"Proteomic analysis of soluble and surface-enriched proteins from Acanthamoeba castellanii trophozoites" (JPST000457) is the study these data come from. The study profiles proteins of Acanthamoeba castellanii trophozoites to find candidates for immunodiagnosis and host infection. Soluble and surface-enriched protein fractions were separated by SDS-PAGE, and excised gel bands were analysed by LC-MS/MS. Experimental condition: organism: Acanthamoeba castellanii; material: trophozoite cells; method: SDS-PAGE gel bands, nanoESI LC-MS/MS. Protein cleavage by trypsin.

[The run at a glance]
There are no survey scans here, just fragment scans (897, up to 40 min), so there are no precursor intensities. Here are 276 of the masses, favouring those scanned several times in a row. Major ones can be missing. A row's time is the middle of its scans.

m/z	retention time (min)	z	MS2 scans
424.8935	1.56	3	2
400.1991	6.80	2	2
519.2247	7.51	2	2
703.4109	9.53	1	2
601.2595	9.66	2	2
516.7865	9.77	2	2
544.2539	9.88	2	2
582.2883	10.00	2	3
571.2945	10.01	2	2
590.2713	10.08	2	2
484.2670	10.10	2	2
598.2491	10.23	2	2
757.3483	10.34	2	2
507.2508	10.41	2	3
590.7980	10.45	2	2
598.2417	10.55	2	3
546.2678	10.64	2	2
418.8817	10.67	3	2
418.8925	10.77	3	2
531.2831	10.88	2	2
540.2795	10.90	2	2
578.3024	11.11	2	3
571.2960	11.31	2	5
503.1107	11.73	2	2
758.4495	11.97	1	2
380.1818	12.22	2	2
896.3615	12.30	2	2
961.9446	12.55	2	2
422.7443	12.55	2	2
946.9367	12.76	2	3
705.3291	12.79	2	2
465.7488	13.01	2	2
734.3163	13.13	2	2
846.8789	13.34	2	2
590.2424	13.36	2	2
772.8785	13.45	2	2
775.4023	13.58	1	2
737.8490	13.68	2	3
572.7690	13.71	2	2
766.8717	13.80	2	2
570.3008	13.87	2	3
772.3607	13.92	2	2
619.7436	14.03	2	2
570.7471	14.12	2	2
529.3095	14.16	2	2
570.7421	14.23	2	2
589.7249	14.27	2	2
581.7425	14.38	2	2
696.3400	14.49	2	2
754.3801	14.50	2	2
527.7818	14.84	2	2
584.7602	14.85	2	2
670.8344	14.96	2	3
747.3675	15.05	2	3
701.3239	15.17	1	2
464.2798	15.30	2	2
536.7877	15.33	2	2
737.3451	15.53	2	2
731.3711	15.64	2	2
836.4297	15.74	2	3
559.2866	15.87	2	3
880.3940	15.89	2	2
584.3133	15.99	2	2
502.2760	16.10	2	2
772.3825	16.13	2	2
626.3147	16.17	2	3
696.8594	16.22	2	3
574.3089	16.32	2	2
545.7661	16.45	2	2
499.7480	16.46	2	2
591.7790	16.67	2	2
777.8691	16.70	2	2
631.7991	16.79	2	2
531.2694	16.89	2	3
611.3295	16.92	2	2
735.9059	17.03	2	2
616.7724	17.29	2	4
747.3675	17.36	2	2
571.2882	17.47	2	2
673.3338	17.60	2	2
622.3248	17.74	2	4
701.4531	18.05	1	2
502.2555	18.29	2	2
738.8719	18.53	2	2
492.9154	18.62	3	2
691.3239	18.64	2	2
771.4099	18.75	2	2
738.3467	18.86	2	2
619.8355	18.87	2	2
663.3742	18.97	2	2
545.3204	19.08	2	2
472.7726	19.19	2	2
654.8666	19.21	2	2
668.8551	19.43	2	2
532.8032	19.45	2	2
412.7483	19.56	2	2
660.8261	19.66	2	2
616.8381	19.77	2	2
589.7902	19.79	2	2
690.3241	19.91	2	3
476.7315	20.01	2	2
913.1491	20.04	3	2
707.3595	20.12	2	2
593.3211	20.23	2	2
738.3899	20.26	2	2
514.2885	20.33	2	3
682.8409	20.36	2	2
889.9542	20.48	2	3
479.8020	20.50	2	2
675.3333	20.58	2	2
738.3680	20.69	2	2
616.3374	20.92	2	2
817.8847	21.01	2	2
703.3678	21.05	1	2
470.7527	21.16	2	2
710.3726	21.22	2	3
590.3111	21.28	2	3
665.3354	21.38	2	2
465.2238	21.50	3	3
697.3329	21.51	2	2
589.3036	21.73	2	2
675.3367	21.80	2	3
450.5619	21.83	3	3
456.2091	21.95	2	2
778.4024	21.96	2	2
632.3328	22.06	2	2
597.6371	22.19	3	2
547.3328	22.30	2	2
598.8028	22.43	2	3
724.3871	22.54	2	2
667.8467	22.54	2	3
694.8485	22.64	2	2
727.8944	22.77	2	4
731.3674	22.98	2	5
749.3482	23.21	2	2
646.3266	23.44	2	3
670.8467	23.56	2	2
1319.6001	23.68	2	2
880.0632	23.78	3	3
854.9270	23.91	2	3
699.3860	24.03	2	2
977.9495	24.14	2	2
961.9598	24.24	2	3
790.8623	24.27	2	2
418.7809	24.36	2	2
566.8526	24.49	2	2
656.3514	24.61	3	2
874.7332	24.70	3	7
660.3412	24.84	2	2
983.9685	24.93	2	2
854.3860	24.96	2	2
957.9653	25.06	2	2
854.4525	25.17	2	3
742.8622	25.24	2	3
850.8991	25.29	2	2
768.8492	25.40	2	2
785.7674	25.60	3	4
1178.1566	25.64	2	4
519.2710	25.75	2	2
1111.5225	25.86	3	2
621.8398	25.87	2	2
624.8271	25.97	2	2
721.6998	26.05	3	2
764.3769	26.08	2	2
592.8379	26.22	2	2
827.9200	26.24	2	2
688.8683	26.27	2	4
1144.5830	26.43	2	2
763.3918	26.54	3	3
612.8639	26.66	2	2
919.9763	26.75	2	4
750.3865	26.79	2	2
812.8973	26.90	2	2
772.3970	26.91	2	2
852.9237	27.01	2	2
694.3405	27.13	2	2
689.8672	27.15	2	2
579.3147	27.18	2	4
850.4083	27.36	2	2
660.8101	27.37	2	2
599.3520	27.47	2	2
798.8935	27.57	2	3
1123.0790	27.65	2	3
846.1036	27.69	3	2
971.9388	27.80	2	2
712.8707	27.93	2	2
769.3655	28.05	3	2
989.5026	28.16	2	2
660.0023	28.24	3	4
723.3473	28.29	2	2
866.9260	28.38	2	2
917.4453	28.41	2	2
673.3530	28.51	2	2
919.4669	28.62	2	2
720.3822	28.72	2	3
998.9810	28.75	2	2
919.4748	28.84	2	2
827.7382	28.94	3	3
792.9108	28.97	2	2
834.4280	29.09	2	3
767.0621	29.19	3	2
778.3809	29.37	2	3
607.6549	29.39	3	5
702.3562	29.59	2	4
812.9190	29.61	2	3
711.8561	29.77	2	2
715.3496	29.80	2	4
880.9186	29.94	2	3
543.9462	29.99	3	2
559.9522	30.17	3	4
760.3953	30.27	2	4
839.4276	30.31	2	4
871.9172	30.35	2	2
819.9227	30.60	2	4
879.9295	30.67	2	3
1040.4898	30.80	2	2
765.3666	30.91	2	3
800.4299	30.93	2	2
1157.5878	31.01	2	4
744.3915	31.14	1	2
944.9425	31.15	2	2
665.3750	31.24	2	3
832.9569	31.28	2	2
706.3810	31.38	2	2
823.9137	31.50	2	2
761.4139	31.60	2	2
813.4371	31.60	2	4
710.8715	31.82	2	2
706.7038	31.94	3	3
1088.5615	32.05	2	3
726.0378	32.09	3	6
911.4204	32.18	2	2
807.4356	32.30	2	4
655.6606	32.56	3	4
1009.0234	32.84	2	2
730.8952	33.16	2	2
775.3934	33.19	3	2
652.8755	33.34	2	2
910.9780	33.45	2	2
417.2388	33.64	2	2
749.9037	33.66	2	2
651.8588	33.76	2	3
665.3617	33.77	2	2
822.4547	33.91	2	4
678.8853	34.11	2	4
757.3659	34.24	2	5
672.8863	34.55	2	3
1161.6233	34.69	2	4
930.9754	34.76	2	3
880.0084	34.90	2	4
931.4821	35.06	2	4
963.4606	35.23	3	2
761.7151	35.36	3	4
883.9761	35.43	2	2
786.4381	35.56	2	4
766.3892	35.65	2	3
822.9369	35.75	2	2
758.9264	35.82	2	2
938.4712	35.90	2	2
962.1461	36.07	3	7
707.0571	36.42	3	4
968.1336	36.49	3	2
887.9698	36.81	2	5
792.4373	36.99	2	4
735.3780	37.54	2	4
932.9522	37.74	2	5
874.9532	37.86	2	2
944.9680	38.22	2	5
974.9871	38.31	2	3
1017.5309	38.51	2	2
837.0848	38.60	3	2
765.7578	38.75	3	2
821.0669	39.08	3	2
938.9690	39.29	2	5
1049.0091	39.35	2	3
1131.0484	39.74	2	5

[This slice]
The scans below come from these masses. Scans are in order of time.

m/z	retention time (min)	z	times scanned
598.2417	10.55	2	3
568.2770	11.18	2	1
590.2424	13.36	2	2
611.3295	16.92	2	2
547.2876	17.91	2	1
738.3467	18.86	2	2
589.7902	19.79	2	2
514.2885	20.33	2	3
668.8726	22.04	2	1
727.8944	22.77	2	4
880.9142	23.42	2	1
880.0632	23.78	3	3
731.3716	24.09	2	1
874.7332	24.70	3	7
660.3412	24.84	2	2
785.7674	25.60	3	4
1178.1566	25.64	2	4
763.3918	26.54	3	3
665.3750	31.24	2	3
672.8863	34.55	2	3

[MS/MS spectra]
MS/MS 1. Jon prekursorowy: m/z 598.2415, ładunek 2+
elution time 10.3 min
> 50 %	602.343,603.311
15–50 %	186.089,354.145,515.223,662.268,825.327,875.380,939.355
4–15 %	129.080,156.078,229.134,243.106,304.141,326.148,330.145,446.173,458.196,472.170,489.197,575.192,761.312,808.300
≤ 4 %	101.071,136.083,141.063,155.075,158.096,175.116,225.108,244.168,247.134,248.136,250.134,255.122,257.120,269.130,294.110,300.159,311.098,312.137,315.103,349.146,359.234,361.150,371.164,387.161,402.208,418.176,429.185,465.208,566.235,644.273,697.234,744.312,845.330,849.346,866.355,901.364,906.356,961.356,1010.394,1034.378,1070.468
Call: AGGANYM(+15.99)GQSSH
P(correct): 99%
Could also be: -
Assignments:
156.08 → y1
243.11 → y2
330.15 → y3
458.20 → y4
515.22 → y5
662.27 → y6
825.33 → y7
939.36 → y8
1010.39 → y9
186.09 → b3
257.12 → b4
371.16 → b5
866.36 → b9
808.30 → y7-NH3
354.15 → b5-NH3
101.07 → a2

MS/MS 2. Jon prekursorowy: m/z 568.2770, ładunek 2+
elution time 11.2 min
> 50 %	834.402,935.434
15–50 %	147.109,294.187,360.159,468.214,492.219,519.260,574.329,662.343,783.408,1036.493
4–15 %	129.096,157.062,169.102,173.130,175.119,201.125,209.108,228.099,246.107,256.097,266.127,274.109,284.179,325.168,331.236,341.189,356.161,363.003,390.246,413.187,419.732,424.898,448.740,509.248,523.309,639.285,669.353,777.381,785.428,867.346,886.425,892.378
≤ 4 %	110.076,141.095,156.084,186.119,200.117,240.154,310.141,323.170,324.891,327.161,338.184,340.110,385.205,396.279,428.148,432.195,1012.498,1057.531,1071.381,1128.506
Call: VTTGDE(+14.02)ESKR
P(correct): 45%
Could also be: VTTGDEE(+14.02)SKR [45%]
The fragments leave the site open.
Assignments, taking the likeliest candidate:
175.12 → y1
390.25 → y3
662.34 → y5
777.38 → y6
834.40 → y7
935.43 → y8
1036.49 → y9
201.13 → b2
323.17 → y5-NH3++
173.13 → a2

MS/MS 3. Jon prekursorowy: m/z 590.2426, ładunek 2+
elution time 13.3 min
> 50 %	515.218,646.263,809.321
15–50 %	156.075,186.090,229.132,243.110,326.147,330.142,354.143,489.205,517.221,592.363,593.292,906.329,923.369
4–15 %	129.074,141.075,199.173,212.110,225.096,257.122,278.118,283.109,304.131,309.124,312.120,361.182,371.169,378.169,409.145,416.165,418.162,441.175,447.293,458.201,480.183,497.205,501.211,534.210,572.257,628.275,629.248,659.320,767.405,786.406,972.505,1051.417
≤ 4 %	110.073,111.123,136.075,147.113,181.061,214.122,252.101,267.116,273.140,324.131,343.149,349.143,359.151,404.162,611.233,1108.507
Against scan 1, the neutral mass is about 16.00 Da lighter. The peaks in common include that scan's b3, b4, b5, y1, y2, y3, y4 and y5. Shifted by that mass: that scan's y6 to 646.26, y7 to 809.32, y8 to 923.37.
Call: AGGANYMGQSSH
P(correct): 99%
Could also be: -
Assignments:
156.08 → y1
243.11 → y2
330.14 → y3
458.20 → y4
515.22 → y5
646.26 → y6
809.32 → y7
923.37 → y8
1051.42 → y10
186.09 → b3
257.12 → b4
371.17 → b5
225.10 → y2-H2O
441.18 → y4-NH3
497.21 → y5-H2O
906.33 → y8-NH3
517.22 → y10-H2O++
354.14 → b5-NH3
229.13 → a4
404.16 → internal-MGQS
110.07 → imm H
136.08 → imm Y

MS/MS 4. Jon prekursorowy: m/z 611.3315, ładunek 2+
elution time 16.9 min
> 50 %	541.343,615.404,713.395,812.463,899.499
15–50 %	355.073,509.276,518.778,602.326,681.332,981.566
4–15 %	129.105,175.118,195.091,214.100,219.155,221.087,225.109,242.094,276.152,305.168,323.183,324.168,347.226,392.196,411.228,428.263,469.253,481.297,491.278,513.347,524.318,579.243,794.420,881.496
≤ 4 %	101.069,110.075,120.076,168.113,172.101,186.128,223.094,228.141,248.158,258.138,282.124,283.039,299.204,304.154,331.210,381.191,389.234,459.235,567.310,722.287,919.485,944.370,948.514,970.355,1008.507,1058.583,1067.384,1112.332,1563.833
Call: KGHSVGDIPGVR
P(correct): 99%
Could also be: -
Assignments:
175.12 → y1
331.21 → y3
428.26 → y4
541.34 → y5
713.40 → y7
812.46 → y8
899.50 → y9
518.78 → y10++
323.18 → b3
509.28 → b5
681.33 → b7
794.42 → b8
411.23 → y4-NH3
524.32 → y5-NH3
881.50 → y9-H2O
168.11 → b2-H2O
305.17 → b3-H2O
491.28 → b5-H2O
602.33 → prec-H2O++
324.17 → internal-HSV
381.19 → internal-GHSV

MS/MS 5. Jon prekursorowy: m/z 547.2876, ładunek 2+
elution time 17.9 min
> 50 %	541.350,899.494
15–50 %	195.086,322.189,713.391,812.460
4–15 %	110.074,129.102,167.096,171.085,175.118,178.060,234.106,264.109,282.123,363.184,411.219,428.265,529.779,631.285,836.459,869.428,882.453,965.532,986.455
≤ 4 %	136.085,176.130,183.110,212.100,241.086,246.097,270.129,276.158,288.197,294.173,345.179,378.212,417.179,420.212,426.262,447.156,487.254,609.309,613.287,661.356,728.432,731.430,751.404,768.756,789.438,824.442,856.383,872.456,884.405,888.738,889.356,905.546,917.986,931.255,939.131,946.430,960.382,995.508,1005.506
Relative to scan 4, the neutral mass is about 128.09 Da lighter. Shared peaks include scan 4's y1, y4, y5, y7, y8 and y9.
Call: GHSVGDIPGVR
P(correct): 98%
Could also be: -
Assignments:
175.12 → y1
428.27 → y4
541.35 → y5
713.39 → y7
812.46 → y8
899.49 → y9
195.09 → b2
282.12 → b3
882.45 → y9-NH3
264.11 → b3-H2O
363.18 → b4-H2O
167.10 → a2
110.07 → imm H

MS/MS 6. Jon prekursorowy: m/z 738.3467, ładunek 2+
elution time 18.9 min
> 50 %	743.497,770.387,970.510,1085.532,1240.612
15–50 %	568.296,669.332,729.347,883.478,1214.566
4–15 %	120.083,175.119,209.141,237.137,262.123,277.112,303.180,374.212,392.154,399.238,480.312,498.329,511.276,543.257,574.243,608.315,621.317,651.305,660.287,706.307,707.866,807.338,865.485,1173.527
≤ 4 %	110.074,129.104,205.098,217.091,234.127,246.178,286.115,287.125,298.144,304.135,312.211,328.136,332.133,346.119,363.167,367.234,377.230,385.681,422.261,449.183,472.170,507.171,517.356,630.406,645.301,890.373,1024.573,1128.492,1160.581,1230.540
Call: GGFEDSLTTGHAGAR
P(correct): 90%
Could also be: -
Assignments:
175.12 → y1
303.18 → y3
374.21 → y4
511.28 → y5
568.30 → y6
669.33 → y7
770.39 → y8
883.48 → y9
970.51 → y10
1085.53 → y11
1214.57 → y12
262.12 → b3
706.31 → b7
807.34 → b8
1173.53 → b12
1230.54 → b13
890.37 → b9-H2O
234.13 → a3
729.35 → prec-H2O++
205.10 → internal-GF
110.07 → imm H
120.08 → imm F

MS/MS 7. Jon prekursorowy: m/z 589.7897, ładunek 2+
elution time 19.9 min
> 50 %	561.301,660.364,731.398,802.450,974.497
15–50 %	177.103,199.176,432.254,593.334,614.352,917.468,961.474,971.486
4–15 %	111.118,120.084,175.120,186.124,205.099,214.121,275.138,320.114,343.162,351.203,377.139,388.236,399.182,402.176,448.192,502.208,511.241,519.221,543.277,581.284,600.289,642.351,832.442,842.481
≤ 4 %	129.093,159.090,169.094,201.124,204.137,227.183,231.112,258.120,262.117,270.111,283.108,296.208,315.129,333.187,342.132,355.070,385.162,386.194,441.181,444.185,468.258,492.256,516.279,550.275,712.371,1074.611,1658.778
Call: GFGDAAVEGTVR
P(correct): 99%
Could also be: -
Assignments:
175.12 → y1
432.25 → y4
561.30 → y5
660.36 → y6
731.40 → y7
802.45 → y8
917.47 → y9
974.50 → y10
205.10 → b2
262.12 → b3
377.14 → b4
448.19 → b5
519.22 → b6
642.35 → y6-H2O
600.29 → b7-H2O
177.10 → a2
581.28 → prec-NH3++
201.12 → internal-TV
315.13 → internal-GDAA

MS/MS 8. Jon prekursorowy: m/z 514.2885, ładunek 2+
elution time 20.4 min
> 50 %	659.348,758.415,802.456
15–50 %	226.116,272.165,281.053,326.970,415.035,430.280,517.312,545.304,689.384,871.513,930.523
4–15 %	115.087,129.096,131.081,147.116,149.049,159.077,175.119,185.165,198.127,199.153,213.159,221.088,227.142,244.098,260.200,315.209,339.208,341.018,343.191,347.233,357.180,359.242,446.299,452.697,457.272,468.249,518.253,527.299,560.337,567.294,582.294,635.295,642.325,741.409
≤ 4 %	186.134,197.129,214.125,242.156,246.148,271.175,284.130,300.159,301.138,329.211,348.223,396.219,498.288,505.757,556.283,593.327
Call: PQIENVTVK
P(correct): 99%
Could also be: -
Assignments:
347.23 → y3
446.30 → y4
560.34 → y5
689.38 → y6
802.46 → y7
930.52 → y8
226.12 → b2
339.21 → b3
468.25 → b4
582.29 → b5
272.17 → y5-NH3++
198.13 → a2
357.18 → internal-IEN

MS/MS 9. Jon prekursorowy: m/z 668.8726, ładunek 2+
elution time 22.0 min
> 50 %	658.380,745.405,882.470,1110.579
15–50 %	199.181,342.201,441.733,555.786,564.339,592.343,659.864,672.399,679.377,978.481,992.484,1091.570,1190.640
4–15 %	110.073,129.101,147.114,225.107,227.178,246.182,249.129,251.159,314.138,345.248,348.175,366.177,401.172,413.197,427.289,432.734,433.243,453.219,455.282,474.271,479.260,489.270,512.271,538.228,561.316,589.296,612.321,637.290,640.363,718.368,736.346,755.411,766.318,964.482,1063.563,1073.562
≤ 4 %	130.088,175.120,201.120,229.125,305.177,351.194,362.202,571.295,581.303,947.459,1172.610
Call: LIDLHSPSEVVK
P(correct): 99%
Could also be: -
Assignments:
147.11 → y1
246.18 → y2
345.25 → y3
561.32 → y5
658.38 → y6
745.41 → y7
882.47 → y8
441.73 → y8++
1110.58 → y10
555.79 → y10++
227.18 → b2
342.20 → b3
455.28 → b4
592.34 → b5
679.38 → b6
1091.57 → b10
1190.64 → b11
129.10 → y1-H2O
130.09 → y1-NH3
640.36 → y6-H2O
432.73 → y8-H2O++
489.27 → y9-H2O++
1073.56 → b10-H2O
1172.61 → b11-H2O
199.18 → a2
427.29 → a4
659.86 → prec-H2O++
366.18 → internal-DLH
479.26 → internal-IDLH
512.27 → internal-PSEVV
110.07 → imm H

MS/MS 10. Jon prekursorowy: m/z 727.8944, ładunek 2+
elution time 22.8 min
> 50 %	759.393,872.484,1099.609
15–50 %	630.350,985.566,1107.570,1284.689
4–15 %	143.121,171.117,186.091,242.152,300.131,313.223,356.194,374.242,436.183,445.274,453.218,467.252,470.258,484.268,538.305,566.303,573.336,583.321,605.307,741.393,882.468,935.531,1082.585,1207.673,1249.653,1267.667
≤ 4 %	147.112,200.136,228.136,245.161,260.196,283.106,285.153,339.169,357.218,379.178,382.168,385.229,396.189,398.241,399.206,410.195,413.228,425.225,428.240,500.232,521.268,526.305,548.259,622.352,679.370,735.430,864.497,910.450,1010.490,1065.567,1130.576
Call: AVGQNLLEGQANLK
P(correct): 99%
Could also be: -
Assignments:
147.11 → y1
260.20 → y2
374.24 → y3
445.27 → y4
573.34 → y5
630.35 → y6
759.39 → y7
872.48 → y8
985.57 → y9
1099.61 → y10
1284.69 → y12
228.14 → b3
356.19 → b4
583.32 → b6
882.47 → b9
357.22 → y3-NH3
741.39 → y7-H2O
428.24 → y8-NH3++
1082.59 → y10-NH3
1267.67 → y12-NH3
339.17 → b4-NH3
453.22 → b5-NH3
566.30 → b6-NH3
679.37 → b7-NH3
200.14 → a3
285.15 → internal-VGQ
300.13 → internal-GQN
470.26 → internal-NLLE

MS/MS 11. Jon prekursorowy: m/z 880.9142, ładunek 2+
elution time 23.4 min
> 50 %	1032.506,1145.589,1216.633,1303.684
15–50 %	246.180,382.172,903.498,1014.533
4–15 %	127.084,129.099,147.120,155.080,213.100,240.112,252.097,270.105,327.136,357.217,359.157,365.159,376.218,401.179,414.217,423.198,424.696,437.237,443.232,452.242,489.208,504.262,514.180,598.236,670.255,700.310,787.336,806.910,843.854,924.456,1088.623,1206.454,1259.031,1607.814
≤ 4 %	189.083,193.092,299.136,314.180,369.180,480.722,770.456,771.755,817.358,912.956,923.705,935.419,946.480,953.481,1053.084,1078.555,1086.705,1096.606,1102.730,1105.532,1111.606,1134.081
Call: no confident match

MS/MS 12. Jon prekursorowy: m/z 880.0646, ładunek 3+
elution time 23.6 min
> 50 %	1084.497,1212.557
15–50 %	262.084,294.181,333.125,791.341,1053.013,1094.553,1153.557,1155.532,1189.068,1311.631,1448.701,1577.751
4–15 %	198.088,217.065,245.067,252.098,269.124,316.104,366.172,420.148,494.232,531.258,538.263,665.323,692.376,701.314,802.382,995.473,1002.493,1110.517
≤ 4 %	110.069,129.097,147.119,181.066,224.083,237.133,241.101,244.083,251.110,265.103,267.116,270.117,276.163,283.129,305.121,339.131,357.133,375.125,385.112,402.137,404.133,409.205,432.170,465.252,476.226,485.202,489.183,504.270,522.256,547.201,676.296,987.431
Call: unassigned

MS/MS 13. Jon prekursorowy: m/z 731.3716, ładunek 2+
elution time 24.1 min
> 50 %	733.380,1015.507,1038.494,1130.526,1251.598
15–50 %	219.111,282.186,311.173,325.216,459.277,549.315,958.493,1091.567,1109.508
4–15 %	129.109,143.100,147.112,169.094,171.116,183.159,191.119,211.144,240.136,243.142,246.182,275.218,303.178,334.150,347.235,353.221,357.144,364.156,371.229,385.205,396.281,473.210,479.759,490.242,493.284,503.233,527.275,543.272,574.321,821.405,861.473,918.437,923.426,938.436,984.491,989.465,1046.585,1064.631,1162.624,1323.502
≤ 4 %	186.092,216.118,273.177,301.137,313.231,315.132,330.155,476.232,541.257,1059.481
Call: LPAAASGDMVMATVK
P(correct): 99%
Could also be: -
Assignments:
147.11 → y1
246.18 → y2
347.24 → y3
549.32 → y5
476.23 → y9++
1038.49 → y10
1251.60 → y13
211.14 → b2
282.19 → b3
353.22 → b4
493.28 → b6-H2O
240.14 → internal-PAA
311.17 → internal-PAAA

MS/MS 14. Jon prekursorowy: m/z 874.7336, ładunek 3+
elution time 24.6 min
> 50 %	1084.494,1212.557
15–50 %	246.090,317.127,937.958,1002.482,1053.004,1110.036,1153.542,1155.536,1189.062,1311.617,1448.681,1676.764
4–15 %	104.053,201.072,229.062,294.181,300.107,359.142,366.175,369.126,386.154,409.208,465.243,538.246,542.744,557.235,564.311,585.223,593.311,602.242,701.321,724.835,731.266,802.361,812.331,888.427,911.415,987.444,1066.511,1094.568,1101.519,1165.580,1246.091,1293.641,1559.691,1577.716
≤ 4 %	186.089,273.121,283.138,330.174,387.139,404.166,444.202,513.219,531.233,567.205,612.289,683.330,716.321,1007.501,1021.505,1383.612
Call: none found

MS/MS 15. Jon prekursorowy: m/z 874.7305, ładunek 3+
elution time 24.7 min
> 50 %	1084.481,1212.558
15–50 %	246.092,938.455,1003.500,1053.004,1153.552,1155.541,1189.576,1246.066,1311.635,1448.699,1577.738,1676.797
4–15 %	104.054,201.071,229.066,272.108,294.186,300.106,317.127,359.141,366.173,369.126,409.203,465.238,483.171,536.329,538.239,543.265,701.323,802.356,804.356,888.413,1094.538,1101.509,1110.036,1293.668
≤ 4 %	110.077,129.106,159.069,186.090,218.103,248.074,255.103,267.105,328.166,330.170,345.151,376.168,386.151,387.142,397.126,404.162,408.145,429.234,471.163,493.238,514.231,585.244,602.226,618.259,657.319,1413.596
Call: no confident match

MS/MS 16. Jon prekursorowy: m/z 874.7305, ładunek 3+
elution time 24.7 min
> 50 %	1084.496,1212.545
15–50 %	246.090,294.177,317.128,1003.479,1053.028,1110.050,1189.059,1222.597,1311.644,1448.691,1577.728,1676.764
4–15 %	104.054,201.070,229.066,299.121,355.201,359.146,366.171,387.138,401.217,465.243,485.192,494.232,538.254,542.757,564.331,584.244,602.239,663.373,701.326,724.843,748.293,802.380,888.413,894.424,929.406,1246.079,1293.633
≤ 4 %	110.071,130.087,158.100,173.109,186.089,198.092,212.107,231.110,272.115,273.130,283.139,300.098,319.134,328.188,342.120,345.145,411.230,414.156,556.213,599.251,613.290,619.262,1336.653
Call: unidentified

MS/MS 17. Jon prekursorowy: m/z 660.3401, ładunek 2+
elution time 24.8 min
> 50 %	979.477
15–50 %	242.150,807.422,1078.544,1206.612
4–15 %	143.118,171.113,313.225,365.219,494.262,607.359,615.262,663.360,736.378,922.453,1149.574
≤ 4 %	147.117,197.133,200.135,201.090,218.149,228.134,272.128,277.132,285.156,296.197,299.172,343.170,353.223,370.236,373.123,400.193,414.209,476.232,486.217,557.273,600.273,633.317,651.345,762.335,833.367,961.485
Call: no confident match

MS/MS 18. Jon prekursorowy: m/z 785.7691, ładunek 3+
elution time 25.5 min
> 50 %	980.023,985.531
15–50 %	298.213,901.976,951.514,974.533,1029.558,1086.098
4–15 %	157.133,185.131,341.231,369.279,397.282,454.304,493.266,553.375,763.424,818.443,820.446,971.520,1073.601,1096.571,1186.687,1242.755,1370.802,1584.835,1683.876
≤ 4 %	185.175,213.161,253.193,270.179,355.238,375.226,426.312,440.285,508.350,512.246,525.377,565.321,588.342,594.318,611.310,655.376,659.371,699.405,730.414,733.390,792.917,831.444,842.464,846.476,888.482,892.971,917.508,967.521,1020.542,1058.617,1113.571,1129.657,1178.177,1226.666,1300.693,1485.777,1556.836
Call: AILIGVYNE(+14.02)K(+14.02)IQPGTAANVVEK
P(correct): 80%
Could also be: -
Assignments:
375.23 → y3
588.34 → y5
659.37 → y6
730.41 → y7
831.44 → y8
888.48 → y9
985.53 → y10
493.27 → y10++
1113.57 → y11
1226.67 → y12
1029.56 → y19++
1086.10 → y20++
185.13 → b2
298.21 → b3
1129.66 → b10
1242.76 → b11
1370.80 → b12
967.52 → y10-H2O
1096.57 → y11-NH3
1020.54 → y19-H2O++
157.13 → a2
270.18 → internal-IGV
397.28 → internal-ILIG
512.25 → internal-PGTAAN

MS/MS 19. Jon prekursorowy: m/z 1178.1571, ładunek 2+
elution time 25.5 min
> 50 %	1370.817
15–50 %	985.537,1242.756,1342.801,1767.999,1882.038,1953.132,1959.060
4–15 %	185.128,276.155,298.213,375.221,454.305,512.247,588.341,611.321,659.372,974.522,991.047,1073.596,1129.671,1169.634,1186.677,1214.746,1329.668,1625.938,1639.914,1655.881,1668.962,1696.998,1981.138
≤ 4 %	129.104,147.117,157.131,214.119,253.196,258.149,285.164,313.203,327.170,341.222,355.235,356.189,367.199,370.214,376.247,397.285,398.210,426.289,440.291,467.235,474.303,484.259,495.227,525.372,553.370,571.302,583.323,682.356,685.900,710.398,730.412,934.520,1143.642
Call: AILIGVYNE(+14.02)K(+14.02)IQPGTAANVVEK
P(correct): 80%
Could also be: -
Assignments:
276.16 → y2
375.22 → y3
588.34 → y5
659.37 → y6
730.41 → y7
985.54 → y10
185.13 → b2
298.21 → b3
1129.67 → b10
1242.76 → b11
1370.82 → b12
685.90 → b12++
1625.94 → b15
1768.00 → b17
1882.04 → b18
1981.14 → b19
991.05 → b19++
129.10 → y1-H2O
258.15 → y2-H2O
571.30 → y5-NH3
157.13 → a2
1214.75 → a11
1953.13 → a19
1169.63 → prec-NH3++
214.12 → internal-NV
397.29 → internal-ILIG
512.25 → internal-PGTAAN

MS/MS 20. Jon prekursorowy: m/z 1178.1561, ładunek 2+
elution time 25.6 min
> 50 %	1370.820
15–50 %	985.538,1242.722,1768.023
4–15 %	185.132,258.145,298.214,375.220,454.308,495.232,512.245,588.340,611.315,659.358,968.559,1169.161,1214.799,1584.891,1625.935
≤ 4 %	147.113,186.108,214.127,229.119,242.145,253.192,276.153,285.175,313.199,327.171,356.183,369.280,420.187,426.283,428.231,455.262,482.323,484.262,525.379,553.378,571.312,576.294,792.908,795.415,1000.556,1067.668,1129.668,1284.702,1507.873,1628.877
Call: AILIGVYNE(+14.02)K(+14.02)IQPGTAANVVEK
P(correct): 35%
Could also be: -
Assignments:
147.11 → y1
276.15 → y2
375.22 → y3
588.34 → y5
985.54 → y10
185.13 → b2
298.21 → b3
1129.67 → b10
1242.72 → b11
1370.82 → b12
1625.94 → b15
1768.02 → b17
258.15 → y2-H2O
571.31 → y5-NH3
1507.87 → b14-NH3
1169.16 → prec-H2O++
229.12 → internal-VE

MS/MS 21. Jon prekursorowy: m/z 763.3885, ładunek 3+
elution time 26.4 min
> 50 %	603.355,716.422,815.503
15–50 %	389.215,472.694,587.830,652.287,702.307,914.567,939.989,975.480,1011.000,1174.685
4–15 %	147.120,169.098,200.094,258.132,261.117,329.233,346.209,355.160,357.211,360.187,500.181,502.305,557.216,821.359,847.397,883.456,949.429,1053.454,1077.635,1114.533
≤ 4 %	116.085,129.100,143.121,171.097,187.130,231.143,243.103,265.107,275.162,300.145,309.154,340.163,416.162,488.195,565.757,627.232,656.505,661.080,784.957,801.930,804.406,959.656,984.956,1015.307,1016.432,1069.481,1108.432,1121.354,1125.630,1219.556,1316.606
Call: GIPAADSN(+0.98)GKSDPYVVLTIGGQK
P(correct): 85%
Could also be: -
Assignments:
389.22 → y4
502.31 → y5
603.36 → y6
716.42 → y7
815.50 → y8
914.57 → y9
1077.64 → y10
1174.69 → y11
939.99 → y18++
975.48 → y19++
1011.00 → y20++
143.12 → a2
169.10 → internal-PA
355.16 → internal-PAAD

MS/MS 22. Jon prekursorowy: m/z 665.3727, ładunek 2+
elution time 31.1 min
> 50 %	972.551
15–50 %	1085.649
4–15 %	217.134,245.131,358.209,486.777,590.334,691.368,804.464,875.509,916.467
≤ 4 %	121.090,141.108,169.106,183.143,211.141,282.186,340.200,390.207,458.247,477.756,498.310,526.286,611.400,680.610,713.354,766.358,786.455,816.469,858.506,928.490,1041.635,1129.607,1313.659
Call: FPLPALTSITNR
P(correct): 99%
Could also be: -
Assignments:
390.21 → y3
590.33 → y5
691.37 → y6
804.46 → y7
875.51 → y8
972.55 → y9
486.78 → y9++
1085.65 → y10
245.13 → b2
358.21 → b3
786.46 → y7-H2O
340.20 → b3-H2O
217.13 → a2

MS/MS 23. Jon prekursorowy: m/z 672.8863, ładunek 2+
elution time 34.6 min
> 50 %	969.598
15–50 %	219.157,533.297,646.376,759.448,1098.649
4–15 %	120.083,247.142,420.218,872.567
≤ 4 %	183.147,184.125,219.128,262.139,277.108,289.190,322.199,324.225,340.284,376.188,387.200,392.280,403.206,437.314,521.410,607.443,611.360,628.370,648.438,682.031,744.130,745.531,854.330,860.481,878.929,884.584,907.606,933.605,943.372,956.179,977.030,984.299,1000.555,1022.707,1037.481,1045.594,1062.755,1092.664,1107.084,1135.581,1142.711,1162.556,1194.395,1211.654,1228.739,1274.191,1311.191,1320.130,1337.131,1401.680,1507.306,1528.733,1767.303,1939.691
Call: VFEPILLLGTDK
P(correct): 98%
Could also be: -
Assignments:
262.14 → y2
533.30 → y5
646.38 → y6
759.45 → y7
969.60 → y9
1098.65 → y10
247.14 → b2
376.19 → b3
628.37 → y6-H2O
324.23 → internal-PIL
437.31 → internal-PILL
120.08 → imm F

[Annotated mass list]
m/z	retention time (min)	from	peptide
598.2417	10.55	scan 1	AGGANYM(+15.99)GQSSH
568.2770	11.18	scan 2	VTTGDE(+14.02)ESKR (site uncertain)
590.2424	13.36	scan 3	AGGANYMGQSSH
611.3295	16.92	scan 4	KGHSVGDIPGVR
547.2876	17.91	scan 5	GHSVGDIPGVR
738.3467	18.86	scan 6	GGFEDSLTTGHAGAR
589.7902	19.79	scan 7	GFGDAAVEGTVR
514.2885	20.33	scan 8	PQIENVTVK
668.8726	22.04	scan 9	LIDLHSPSEVVK
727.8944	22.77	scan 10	AVGQNLLEGQANLK
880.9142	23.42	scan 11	unassigned
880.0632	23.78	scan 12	unassigned
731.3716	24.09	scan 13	LPAAASGDMVMATVK
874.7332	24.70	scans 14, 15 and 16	unassigned
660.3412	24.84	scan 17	unassigned
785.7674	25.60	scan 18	AILIGVYNE(+14.02)K(+14.02)IQPGTAANVVEK (uncertain)
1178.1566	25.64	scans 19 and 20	AILIGVYNE(+14.02)K(+14.02)IQPGTAANVVEK (uncertain)
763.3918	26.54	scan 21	GIPAADSN(+0.98)GKSDPYVVLTIGGQK
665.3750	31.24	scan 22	FPLPALTSITNR
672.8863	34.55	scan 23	VFEPILLLGTDK